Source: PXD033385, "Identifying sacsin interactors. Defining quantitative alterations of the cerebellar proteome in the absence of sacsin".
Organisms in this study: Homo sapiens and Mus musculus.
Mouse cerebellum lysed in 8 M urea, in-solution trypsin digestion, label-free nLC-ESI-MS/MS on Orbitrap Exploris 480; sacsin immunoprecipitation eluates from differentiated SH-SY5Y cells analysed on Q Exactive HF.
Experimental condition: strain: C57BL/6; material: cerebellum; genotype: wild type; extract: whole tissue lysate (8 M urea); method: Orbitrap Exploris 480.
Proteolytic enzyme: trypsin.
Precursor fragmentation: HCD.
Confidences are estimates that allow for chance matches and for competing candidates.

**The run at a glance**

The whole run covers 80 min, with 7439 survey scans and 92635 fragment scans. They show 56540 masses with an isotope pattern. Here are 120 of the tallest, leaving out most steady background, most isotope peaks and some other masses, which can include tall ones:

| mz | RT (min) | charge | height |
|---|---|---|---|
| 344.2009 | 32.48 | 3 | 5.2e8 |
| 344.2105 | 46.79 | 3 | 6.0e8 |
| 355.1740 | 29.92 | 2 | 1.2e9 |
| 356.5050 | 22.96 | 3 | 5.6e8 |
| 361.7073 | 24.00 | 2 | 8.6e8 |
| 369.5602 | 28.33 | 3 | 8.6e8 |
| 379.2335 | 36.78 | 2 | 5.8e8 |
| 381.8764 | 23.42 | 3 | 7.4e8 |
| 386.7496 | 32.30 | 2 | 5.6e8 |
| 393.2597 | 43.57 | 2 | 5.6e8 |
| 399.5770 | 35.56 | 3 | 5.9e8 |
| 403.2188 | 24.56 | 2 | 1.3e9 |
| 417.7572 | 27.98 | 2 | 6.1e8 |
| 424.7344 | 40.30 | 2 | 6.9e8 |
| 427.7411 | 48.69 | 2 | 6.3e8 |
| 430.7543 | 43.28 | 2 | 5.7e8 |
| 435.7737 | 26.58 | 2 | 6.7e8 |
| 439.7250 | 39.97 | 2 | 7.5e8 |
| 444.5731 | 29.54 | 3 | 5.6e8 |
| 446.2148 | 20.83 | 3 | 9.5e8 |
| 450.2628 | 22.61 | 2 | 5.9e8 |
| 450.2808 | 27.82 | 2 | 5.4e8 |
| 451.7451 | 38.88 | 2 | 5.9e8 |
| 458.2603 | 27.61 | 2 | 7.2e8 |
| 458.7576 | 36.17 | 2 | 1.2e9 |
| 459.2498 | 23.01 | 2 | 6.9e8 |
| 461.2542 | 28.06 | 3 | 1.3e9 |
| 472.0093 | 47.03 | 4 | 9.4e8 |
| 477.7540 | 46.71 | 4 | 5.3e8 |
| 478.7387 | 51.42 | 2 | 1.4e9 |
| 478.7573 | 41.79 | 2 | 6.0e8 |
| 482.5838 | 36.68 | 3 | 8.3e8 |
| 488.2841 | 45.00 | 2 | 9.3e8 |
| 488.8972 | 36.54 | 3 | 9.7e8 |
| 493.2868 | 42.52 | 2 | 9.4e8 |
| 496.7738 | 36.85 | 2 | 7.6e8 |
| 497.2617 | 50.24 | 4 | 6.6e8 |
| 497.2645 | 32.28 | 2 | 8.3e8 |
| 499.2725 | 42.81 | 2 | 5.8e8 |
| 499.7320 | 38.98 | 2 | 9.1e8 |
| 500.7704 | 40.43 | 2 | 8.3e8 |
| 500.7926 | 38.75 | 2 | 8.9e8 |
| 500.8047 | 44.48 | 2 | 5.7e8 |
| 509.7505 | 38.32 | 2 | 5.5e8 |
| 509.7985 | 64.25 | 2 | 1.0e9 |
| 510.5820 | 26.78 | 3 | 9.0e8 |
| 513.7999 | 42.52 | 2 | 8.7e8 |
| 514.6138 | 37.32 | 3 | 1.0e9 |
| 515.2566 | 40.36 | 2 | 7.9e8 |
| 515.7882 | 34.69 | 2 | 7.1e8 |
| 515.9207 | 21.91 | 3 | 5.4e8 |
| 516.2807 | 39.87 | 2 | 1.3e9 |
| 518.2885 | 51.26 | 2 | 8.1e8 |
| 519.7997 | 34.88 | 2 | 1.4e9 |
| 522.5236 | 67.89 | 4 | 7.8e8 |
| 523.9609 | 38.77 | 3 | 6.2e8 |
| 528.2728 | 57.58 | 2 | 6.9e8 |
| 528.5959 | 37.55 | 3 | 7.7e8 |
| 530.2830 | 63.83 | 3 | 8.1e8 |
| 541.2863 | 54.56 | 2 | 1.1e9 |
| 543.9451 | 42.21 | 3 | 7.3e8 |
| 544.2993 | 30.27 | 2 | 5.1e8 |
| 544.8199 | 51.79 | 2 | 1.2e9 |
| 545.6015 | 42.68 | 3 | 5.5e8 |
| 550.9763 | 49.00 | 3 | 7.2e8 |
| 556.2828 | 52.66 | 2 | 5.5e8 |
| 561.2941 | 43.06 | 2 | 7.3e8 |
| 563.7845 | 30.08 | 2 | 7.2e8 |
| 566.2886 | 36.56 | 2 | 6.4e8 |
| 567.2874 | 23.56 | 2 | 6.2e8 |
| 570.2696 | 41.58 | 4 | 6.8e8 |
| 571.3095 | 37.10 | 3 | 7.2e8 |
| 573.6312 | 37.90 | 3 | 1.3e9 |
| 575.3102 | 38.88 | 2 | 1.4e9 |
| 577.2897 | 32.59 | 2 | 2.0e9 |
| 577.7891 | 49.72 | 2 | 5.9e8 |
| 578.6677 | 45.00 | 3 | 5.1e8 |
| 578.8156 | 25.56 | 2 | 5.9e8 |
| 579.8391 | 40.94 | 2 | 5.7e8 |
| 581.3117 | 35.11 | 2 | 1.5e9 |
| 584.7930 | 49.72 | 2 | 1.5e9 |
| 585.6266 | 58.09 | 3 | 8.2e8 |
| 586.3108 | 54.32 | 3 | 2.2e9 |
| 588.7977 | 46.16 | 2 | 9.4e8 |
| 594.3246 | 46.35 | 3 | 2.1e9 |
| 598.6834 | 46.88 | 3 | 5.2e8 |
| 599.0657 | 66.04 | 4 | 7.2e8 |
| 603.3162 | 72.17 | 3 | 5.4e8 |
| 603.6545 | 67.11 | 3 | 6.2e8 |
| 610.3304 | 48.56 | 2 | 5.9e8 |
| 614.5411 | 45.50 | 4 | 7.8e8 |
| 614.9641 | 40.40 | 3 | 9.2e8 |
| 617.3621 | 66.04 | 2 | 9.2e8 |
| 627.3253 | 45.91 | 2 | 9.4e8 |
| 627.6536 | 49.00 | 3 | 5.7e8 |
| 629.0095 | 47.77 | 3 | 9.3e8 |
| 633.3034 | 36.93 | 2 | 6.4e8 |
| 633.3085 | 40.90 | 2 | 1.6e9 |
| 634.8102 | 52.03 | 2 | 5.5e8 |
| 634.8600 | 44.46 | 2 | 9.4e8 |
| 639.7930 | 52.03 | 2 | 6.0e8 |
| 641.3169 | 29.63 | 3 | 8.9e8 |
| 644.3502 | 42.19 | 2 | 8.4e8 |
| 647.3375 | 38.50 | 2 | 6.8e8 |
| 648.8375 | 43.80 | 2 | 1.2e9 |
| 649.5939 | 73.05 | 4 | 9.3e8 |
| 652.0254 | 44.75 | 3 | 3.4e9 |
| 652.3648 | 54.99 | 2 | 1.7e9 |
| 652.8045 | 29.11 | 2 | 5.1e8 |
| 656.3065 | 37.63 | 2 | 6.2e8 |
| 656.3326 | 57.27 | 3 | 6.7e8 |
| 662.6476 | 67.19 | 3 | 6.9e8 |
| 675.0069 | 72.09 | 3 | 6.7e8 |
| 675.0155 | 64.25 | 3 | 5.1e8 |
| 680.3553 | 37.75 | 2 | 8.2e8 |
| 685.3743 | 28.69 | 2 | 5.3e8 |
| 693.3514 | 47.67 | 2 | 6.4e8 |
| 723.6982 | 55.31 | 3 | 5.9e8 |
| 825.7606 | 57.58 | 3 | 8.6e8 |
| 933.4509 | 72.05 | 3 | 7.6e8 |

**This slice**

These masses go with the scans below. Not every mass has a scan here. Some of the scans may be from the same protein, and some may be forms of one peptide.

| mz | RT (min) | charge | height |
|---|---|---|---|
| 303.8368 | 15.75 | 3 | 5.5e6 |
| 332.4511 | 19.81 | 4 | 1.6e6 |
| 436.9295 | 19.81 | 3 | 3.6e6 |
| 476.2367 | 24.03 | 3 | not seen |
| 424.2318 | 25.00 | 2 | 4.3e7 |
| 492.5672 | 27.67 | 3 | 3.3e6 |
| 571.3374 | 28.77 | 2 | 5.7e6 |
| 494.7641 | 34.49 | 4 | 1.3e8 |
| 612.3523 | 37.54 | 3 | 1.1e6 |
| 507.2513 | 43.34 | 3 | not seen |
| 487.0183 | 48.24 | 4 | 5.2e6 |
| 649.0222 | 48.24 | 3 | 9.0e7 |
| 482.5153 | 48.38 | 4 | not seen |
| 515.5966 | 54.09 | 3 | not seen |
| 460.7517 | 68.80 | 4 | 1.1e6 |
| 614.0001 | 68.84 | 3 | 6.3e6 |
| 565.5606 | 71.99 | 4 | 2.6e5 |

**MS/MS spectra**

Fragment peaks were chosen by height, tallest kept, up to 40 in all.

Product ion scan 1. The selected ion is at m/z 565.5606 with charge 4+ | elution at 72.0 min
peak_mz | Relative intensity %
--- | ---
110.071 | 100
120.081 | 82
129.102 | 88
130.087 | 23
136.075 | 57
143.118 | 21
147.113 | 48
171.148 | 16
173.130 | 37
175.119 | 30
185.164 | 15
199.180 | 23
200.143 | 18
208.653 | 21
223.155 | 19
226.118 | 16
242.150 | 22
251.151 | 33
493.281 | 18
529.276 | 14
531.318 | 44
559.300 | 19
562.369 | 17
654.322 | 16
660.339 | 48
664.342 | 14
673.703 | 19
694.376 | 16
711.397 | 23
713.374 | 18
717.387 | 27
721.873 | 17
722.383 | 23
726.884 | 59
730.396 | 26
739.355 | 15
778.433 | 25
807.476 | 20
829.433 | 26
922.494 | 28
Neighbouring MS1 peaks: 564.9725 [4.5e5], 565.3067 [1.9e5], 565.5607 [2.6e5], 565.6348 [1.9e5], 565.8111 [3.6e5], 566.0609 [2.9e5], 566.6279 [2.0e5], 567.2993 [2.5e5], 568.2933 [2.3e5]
Peak assignments: y1 +R (175.119) | y3^2+ +IK (208.653) | y4 +D (531.318) | y5 +Y (694.376) | y6 +L (807.476) | y7 +D (922.494) | b3 +AGL (242.150) | b13^2+ (726.884) | y3-NH3^2+ (200.143) | imm H (110.071) | imm F (120.081) | imm Y (136.075)
Best hit: AGLLQRALEHFTDLYDIKR (90%)

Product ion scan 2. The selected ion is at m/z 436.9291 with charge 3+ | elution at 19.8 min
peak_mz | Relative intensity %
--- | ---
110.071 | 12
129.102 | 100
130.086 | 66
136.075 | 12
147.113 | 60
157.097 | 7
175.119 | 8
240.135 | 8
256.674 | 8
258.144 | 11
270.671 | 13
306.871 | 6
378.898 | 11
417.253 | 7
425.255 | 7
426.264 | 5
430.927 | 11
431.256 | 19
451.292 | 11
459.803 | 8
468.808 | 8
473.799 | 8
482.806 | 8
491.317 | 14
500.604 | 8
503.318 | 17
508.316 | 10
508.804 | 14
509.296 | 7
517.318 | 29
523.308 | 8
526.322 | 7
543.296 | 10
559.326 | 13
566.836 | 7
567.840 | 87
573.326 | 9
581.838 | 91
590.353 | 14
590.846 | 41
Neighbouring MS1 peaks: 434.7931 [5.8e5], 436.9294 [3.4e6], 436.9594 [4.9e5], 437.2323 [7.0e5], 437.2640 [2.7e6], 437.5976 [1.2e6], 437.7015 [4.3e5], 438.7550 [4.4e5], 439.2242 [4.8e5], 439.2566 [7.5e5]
Peak assignments: no ion series assigned
Best hit: unassigned

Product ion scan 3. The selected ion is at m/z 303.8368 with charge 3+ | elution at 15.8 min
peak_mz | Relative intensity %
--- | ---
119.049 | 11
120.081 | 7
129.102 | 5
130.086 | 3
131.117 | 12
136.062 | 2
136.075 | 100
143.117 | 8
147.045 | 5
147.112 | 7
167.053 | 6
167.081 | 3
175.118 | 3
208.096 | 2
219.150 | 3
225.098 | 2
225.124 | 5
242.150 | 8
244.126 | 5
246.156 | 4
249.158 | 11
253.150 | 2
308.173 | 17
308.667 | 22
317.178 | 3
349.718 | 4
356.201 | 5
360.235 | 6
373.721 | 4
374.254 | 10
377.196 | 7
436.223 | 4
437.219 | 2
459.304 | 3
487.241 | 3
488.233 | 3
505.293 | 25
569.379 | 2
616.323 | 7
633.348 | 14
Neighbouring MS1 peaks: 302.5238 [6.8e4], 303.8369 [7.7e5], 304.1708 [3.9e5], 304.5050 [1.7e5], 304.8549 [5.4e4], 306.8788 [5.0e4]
Peak assignments: y1 +K (147.112) | y3 +AR (374.254) | y4 +M (505.293) | y4^2+ (253.150) | y5 +Q (633.348) | y5^2+ (317.178) | y6^2+ +L (373.721) | y1-H2O (129.102) | y1-NH3 (130.086) | y5-NH3 (616.323) | y5-NH3^2+ (308.667) | a2 (249.158) | internal LQ (242.150) | internal QMAR (487.241) | imm Y (136.075)
Best hit: YLQMARK (99%)

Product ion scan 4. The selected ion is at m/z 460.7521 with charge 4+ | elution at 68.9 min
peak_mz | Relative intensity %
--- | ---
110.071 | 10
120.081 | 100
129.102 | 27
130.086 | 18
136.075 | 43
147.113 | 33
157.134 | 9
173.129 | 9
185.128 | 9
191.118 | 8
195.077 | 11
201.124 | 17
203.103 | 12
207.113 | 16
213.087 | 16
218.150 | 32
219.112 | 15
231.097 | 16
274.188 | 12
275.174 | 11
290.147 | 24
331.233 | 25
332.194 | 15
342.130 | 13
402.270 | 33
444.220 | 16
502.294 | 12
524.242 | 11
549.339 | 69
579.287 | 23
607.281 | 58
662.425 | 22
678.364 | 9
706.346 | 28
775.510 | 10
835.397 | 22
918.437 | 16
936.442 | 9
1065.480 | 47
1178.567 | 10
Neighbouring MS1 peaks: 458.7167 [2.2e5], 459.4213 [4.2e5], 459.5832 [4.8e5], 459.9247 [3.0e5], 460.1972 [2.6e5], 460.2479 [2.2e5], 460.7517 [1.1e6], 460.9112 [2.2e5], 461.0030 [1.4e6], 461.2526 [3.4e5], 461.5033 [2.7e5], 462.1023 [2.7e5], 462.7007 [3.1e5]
Peak assignments: y1 +K (147.113) | y2 +A (218.150) | y3 +L (331.233) | y4 +A (402.270) | y5 +F (549.339) | y5^2+ (275.174) | y6 +I (662.425) | y7 +L (775.510) | b4 (444.220) | b5 +Y (607.281) | b6 +V (706.346) | b7 +E (835.397) | b8 +T (936.442) | b9 +E (1065.480) | b10 +L (1178.567) | y1-H2O (129.102) | y1-NH3 (130.086) | y2-NH3 (201.124) | b8-H2O (918.437) | b9-H2O^2+ (524.242) | a5 (579.287) | internal AL-CO (157.134) | internal AL (185.128) | internal FA-CO (191.118) | internal ET-CO (203.103) | internal ET-H2O (213.087) | internal FA (219.112) | internal ET (231.097) | internal IFA (332.194) | imm F (120.081) | imm Y (136.075)
Best hit: ARESYVETELIFALAK (99%)

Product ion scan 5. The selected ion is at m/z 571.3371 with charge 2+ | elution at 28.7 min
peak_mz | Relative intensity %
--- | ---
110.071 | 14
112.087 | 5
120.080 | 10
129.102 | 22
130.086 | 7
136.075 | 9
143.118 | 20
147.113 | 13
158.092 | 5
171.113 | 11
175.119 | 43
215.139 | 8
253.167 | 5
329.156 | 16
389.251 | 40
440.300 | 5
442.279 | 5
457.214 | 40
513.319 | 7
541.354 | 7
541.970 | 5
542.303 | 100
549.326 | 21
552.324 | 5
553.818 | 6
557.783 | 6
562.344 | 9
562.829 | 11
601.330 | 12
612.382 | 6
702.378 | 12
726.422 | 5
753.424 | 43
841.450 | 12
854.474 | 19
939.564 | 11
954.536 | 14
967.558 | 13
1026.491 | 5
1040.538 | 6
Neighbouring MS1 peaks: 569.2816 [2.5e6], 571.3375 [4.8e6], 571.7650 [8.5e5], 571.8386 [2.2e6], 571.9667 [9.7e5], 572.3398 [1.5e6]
Peak assignments: y1 +R (175.119) | y3 +TI (389.251) | y5 +PD (601.330) | y6 +T (702.378) | b2 +GI (171.113) | b4 +LR (440.300) | b7 +TPD (753.424) | b8 +T (854.474) | b9 +I (967.558) | y1-NH3 (158.092) | y7-NH3 (841.450) | y8-NH3 (954.536) | a2 (143.118) | a9 (939.564) | p-NH3^2+ (562.829) | internal TI (215.139) | imm R-NH3 (112.087)
Best hit: GILRTPDTIR (99%)

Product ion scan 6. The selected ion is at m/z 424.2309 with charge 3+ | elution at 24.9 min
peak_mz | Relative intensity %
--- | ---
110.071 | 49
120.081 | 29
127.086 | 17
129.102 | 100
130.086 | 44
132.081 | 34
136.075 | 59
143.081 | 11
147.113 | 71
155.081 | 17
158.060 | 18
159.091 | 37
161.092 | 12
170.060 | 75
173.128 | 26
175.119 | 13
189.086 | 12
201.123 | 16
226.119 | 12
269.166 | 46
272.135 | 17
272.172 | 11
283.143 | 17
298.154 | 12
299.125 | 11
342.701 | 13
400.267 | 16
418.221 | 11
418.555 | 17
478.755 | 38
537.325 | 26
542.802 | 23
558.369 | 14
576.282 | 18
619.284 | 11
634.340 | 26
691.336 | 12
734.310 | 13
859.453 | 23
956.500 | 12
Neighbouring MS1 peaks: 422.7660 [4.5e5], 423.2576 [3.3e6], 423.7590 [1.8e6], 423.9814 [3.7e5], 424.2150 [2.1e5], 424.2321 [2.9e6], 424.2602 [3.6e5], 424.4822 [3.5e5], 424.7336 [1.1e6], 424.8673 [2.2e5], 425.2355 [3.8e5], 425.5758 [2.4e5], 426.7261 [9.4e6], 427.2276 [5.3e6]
Peak assignments: y1 +K (147.113) | y6 (634.340) | y8 +PQ (859.453) | y9 +P (956.500) | y9^2+ (478.755) | y10^2+ +K (542.802) | y1-H2O (129.102) | y1-NH3 (130.086) | b2-NH3 (298.154) | p-NH3^3+ (418.555) | imm W (159.091)
Best hit: WKPPQGTESIK (99%)

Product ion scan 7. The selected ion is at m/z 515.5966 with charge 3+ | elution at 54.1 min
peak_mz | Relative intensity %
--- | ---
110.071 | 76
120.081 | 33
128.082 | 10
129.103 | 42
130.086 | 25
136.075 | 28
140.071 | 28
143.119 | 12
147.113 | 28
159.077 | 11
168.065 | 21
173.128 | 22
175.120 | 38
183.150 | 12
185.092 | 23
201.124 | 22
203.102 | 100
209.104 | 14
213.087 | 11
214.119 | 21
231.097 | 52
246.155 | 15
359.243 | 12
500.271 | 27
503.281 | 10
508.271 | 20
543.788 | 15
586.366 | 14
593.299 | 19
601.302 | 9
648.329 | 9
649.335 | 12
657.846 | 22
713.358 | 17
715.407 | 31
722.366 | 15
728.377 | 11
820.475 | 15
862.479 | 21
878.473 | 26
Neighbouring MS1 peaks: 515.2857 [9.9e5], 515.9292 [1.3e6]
Peak assignments: y1 +R (175.120) | y2 +A (246.155) | y3 +L (359.243) | y5 +NL (586.366) | y6 +E (715.407) | y7 +F (862.479) | y8^2+ +H(+15.99) (508.271) | y9^2+ +A (543.788) | y10^2+ +D (601.302) | y11^2+ +L (657.846) | y12^2+ +E (722.366) | b2 +TE (231.097) | y11-NH3^2+ (649.335) | y12-H2O^2+ (713.358) | b2-H2O (213.087) | a2 (203.102) | imm H (110.071) | imm F (120.081)
Best hit: TELDAH(+15.99)FENLLAR (70%) or anything else (30%)

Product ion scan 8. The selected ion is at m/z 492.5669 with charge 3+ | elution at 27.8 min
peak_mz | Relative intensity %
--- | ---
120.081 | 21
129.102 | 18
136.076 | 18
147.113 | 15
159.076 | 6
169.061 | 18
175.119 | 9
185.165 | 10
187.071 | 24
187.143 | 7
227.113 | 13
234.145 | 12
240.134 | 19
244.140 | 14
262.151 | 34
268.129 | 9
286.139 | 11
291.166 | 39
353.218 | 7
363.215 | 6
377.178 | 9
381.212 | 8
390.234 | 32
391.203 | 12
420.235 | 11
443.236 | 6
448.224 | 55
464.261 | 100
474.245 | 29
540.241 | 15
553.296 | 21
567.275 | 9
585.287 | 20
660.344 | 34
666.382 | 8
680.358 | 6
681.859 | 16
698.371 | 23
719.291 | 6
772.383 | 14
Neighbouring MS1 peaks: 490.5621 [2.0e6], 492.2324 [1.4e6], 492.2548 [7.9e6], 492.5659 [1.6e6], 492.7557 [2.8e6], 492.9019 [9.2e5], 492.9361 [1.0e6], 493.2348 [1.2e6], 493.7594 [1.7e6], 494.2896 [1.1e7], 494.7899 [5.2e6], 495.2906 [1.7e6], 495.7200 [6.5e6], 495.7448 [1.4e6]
Peak assignments: y1 +R (175.119) | y2 +S (262.151) | y3 +D (377.178) | y4 +Y (540.241) | b5 (660.344) | y2-H2O (244.140) | imm F (120.081) | imm Y (136.076)
Best hit: FLRENP(+15.99)YYDSR (65%) or anything else (35%)

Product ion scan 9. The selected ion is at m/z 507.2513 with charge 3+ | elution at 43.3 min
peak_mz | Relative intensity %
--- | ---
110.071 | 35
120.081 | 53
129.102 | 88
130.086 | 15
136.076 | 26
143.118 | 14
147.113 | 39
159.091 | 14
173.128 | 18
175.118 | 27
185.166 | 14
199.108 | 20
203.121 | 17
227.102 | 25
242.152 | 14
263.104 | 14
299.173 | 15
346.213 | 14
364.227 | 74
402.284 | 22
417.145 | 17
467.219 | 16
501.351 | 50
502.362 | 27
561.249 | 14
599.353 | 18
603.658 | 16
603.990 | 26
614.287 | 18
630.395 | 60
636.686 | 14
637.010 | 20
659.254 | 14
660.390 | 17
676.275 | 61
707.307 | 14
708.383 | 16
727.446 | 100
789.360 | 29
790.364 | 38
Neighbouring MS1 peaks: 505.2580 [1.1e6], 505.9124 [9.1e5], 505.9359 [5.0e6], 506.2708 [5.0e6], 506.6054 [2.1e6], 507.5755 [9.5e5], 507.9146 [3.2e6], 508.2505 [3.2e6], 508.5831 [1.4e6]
Peak assignments: no ion series assigned
Best hit: no reliable match

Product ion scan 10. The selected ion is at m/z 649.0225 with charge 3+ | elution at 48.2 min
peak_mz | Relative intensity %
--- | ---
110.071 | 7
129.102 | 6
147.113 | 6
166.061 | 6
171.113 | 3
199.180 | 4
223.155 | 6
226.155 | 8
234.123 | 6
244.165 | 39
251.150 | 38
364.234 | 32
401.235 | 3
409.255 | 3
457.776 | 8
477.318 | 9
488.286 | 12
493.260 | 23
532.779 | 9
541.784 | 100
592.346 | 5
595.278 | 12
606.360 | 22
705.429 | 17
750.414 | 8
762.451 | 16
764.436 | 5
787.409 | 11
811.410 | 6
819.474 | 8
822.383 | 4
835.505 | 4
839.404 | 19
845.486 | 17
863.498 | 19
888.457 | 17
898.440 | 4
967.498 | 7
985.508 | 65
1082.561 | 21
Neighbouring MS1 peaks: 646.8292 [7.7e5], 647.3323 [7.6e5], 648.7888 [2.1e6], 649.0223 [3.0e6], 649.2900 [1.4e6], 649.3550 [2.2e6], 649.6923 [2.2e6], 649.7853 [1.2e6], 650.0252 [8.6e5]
Peak assignments: y1 +K (147.113) | y2 +P (244.165) | y4 +PF (488.286) | y7 +GNQ (787.409) | y8 +T (888.457) | y9 +P (985.508) | y9^2+ (493.260) | y10 +P (1082.561) | y10^2+ (541.784) | b2 +LH (251.150) | b3 +I (364.234) | b4 +I (477.318) | b5 +E (606.360) | b6 +V (705.429) | b7 +G (762.451) | b8 +T (863.498) | y1-H2O (129.102) | y2-H2O (226.155) | y9-H2O (967.498) | y10-H2O^2+ (532.779) | b8-H2O (845.486) | a2 (223.155) | a8 (835.505) | internal PPTGNQ (595.278) | imm H (110.071)
Best hit: LHIIEVGTPPTGNQPFPK (99%)

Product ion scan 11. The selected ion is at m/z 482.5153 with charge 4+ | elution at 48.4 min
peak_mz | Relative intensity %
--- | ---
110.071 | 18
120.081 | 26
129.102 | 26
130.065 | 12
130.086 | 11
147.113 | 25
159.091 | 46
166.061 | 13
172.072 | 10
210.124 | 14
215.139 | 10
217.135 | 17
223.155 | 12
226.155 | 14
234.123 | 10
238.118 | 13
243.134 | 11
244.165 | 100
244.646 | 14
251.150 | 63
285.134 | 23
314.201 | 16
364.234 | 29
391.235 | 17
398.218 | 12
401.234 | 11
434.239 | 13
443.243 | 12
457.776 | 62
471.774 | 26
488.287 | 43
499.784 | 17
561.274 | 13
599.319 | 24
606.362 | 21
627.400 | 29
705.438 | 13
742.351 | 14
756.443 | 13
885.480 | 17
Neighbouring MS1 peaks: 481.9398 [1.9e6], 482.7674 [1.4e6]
Against scan 10, the neutral mass is about 18.01 Da lighter. Recurring here: that scan's b2, b3, b5, y1, y2 and y4.
Peak assignments: y1 +K (147.113) | y2 +P (244.165) | y3 +F (391.235) | y4 +P (488.287) | y4^2+ (244.646) | b2 +LH (251.150) | b3 +I (364.234) | b5 +IE (606.362) | b9^2+ (471.774) | y1-H2O (129.102) | y1-NH3 (130.086) | y2-H2O (226.155) | y5-NH3 (599.319) | a2 (223.155) | internal GN (172.072) | internal IE-CO (215.139) | internal GT(-18.01)P (238.118) | internal IE (243.134) | imm H (110.071) | imm F (120.081)
Best hit: LHIIEVGT(-18.01)PPTGNQPFPK (50%) or LHIIEVGTPPT(-18.01)GNQPFPK (30%) or anything else (20%)

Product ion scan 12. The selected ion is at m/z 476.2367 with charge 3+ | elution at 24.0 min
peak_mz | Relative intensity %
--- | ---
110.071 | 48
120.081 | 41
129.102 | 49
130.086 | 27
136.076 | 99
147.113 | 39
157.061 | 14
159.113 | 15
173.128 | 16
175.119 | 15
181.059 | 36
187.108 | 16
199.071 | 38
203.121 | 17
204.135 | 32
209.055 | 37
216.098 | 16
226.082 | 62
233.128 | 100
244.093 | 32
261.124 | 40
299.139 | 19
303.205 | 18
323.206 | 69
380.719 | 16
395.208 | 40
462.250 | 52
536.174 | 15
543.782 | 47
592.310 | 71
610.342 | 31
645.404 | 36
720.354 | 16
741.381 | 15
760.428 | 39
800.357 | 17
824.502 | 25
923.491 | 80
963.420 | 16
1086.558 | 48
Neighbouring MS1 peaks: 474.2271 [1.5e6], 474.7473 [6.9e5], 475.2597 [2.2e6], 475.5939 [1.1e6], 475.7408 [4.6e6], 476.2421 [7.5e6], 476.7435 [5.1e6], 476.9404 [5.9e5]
Peak assignments: y1 +K (147.113) | y2 +G (204.135) | y3 +V (303.205) | y6 +SRV (645.404) | y6^2+ (323.206) | y7 +D (760.428) | y7^2+ (380.719) | y8 +Y (923.491) | y8^2+ (462.250) | y9 +Y (1086.558) | y9^2+ (543.782) | y10^2+ +P (592.310) | y10^3+ (395.208) | b2 +EN (244.093) | y1-H2O (129.102) | y1-NH3 (130.086) | y2-NH3 (187.108) | b2-H2O (226.082) | a2 (216.098) | internal PY-CO (233.128) | internal PY (261.124) | imm Y (136.076)
Best hit: ENPYYDSRVVGK (99%)

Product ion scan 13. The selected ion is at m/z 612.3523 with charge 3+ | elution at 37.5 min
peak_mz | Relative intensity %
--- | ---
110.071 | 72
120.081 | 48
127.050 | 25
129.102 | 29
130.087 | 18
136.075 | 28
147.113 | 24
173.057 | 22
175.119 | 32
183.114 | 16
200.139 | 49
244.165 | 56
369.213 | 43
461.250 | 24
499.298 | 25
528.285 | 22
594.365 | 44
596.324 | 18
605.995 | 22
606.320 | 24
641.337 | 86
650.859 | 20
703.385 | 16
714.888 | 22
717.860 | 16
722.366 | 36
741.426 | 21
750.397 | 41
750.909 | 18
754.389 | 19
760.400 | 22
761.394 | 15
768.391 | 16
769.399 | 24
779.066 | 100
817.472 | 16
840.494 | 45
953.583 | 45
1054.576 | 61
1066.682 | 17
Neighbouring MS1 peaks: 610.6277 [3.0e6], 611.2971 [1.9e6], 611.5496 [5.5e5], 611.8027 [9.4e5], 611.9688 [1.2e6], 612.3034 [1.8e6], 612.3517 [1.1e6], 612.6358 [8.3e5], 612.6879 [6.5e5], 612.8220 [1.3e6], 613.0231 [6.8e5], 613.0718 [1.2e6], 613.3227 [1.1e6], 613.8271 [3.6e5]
Peak assignments: y1 +R (175.119) | y6 (641.337) | y7 +Q (769.399) | b6 (741.426) | b7 +V (840.494) | b8 +L (953.583) | internal LRQT (499.298)
Best hit: ILRQTEVLLQPNPSAR (90%)

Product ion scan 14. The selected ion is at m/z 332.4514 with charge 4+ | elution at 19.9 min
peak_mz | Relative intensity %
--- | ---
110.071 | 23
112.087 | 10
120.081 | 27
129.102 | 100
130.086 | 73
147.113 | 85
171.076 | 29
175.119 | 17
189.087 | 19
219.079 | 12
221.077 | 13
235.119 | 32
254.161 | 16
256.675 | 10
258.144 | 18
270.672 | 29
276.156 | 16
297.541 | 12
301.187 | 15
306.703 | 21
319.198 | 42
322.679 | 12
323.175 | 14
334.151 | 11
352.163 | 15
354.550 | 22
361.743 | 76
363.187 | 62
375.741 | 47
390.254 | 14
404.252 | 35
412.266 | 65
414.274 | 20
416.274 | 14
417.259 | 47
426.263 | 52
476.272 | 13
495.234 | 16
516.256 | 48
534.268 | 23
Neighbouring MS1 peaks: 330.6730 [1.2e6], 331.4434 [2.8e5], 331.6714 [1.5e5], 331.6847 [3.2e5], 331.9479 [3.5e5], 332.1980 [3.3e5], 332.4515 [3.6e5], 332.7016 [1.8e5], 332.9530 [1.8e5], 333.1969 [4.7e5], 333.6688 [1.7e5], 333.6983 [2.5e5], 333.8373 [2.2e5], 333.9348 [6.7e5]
Peak assignments: y1 +K (147.113) | y2 +E (276.156) | y3 +S (363.187) | y4 +L (476.272) | b4^2+ (270.672) | b5^2+ +P (319.198) | b6^2+ +L (375.741) | b7^2+ +T (426.263) | y1-H2O (129.102) | y1-NH3 (130.086) | y2-H2O (258.144) | b7-H2O^2+ (417.259) | imm R-NH3 (112.087)
Best hit: RLNRPLTLSEK (99%)

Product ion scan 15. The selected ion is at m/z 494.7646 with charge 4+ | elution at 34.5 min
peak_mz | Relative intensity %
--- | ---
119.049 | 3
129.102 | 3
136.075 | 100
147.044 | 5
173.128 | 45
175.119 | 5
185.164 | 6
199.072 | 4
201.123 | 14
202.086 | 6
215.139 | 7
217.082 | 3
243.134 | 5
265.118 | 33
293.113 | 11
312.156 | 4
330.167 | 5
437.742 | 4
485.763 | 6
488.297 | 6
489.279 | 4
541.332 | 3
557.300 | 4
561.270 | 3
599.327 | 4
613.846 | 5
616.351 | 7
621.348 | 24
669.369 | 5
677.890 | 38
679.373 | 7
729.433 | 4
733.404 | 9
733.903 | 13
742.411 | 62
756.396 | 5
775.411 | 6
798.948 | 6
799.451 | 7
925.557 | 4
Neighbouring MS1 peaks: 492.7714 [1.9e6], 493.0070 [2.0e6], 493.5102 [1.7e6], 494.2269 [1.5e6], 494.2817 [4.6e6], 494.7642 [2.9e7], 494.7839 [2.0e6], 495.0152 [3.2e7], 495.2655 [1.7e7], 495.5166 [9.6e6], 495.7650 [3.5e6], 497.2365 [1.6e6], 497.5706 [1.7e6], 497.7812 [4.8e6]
Peak assignments: y4 (488.297) | y5 +Q (616.351) | y6 +L (729.433) | y8 +PV (925.557) | y9^2+ +R (541.332) | y10^2+ +C(+57.02) (621.348) | y11^2+ +L (677.890) | y12^2+ +E (742.411) | y13^2+ +L (798.948) | b2 +YE (293.113) | y1-H2O (129.102) | y5-NH3 (599.327) | y12-H2O^2+ (733.404) | y12-NH3^2+ (733.903) | a2 (265.118) | internal SL-CO (173.128) | internal ES-H2O (199.072) | internal SL (201.123) | internal LE-CO (215.139) | internal ES (217.082) | internal LE (243.134) | internal ESL-H2O (312.156) | internal ESL (330.167) | imm Y (136.075) | y13^2+ M+1 (799.451)
Best hit: YESLELC(+57.02)RPVLQQGRK (99%)

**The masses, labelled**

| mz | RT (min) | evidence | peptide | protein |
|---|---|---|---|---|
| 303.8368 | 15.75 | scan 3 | YLQMARK | Cltc |
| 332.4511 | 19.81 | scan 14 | RLNRPLTLSEK | Aco2 |
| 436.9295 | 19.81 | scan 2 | no label | - |
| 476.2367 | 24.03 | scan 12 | ENPYYDSRVVGK | Cltc |
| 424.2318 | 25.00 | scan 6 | WKPPQGTESIK | Puf60 |
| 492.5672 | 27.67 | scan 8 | FLRENP(+15.99)YYDSR (uncertain) | Cltc, if the peptide is right |
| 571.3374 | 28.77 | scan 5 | GILRTPDTIR | Cltc |
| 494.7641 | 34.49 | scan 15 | YESLELC(+57.02)RPVLQQGRK | Cltc |
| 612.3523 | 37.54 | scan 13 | ILRQTEVLLQPNPSAR | Sh3glb2 |
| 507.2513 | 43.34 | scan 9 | no label | - |
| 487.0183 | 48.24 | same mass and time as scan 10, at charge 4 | LHIIEVGTPPTGNQPFPK | Cltc |
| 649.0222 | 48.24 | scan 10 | LHIIEVGTPPTGNQPFPK | Cltc |
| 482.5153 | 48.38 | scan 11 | LHIIEVGT(-18.01)PPTGNQPFPK (site uncertain) | Cltc |
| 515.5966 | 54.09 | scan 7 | TELDAH(+15.99)FENLLAR (uncertain) | Sh3glb2, if the peptide is right |
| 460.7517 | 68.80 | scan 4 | ARESYVETELIFALAK | Cltc |
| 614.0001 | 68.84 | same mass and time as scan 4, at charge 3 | ARESYVETELIFALAK | Cltc |
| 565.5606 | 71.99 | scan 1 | AGLLQRALEHFTDLYDIKR | Cltc |

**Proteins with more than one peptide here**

- Scans 1, 3, 4, 5, 10, 11, 12 and 15: 7 peptides of Clathrin heavy chain 1 (Cltc, Q68FD5). These scans cover residues 228-245, 390-399, 430-445, 620-638, 896-907, 1156-1162 and 1164-1179 of its 1675 residues. Scan 8 may belong here too.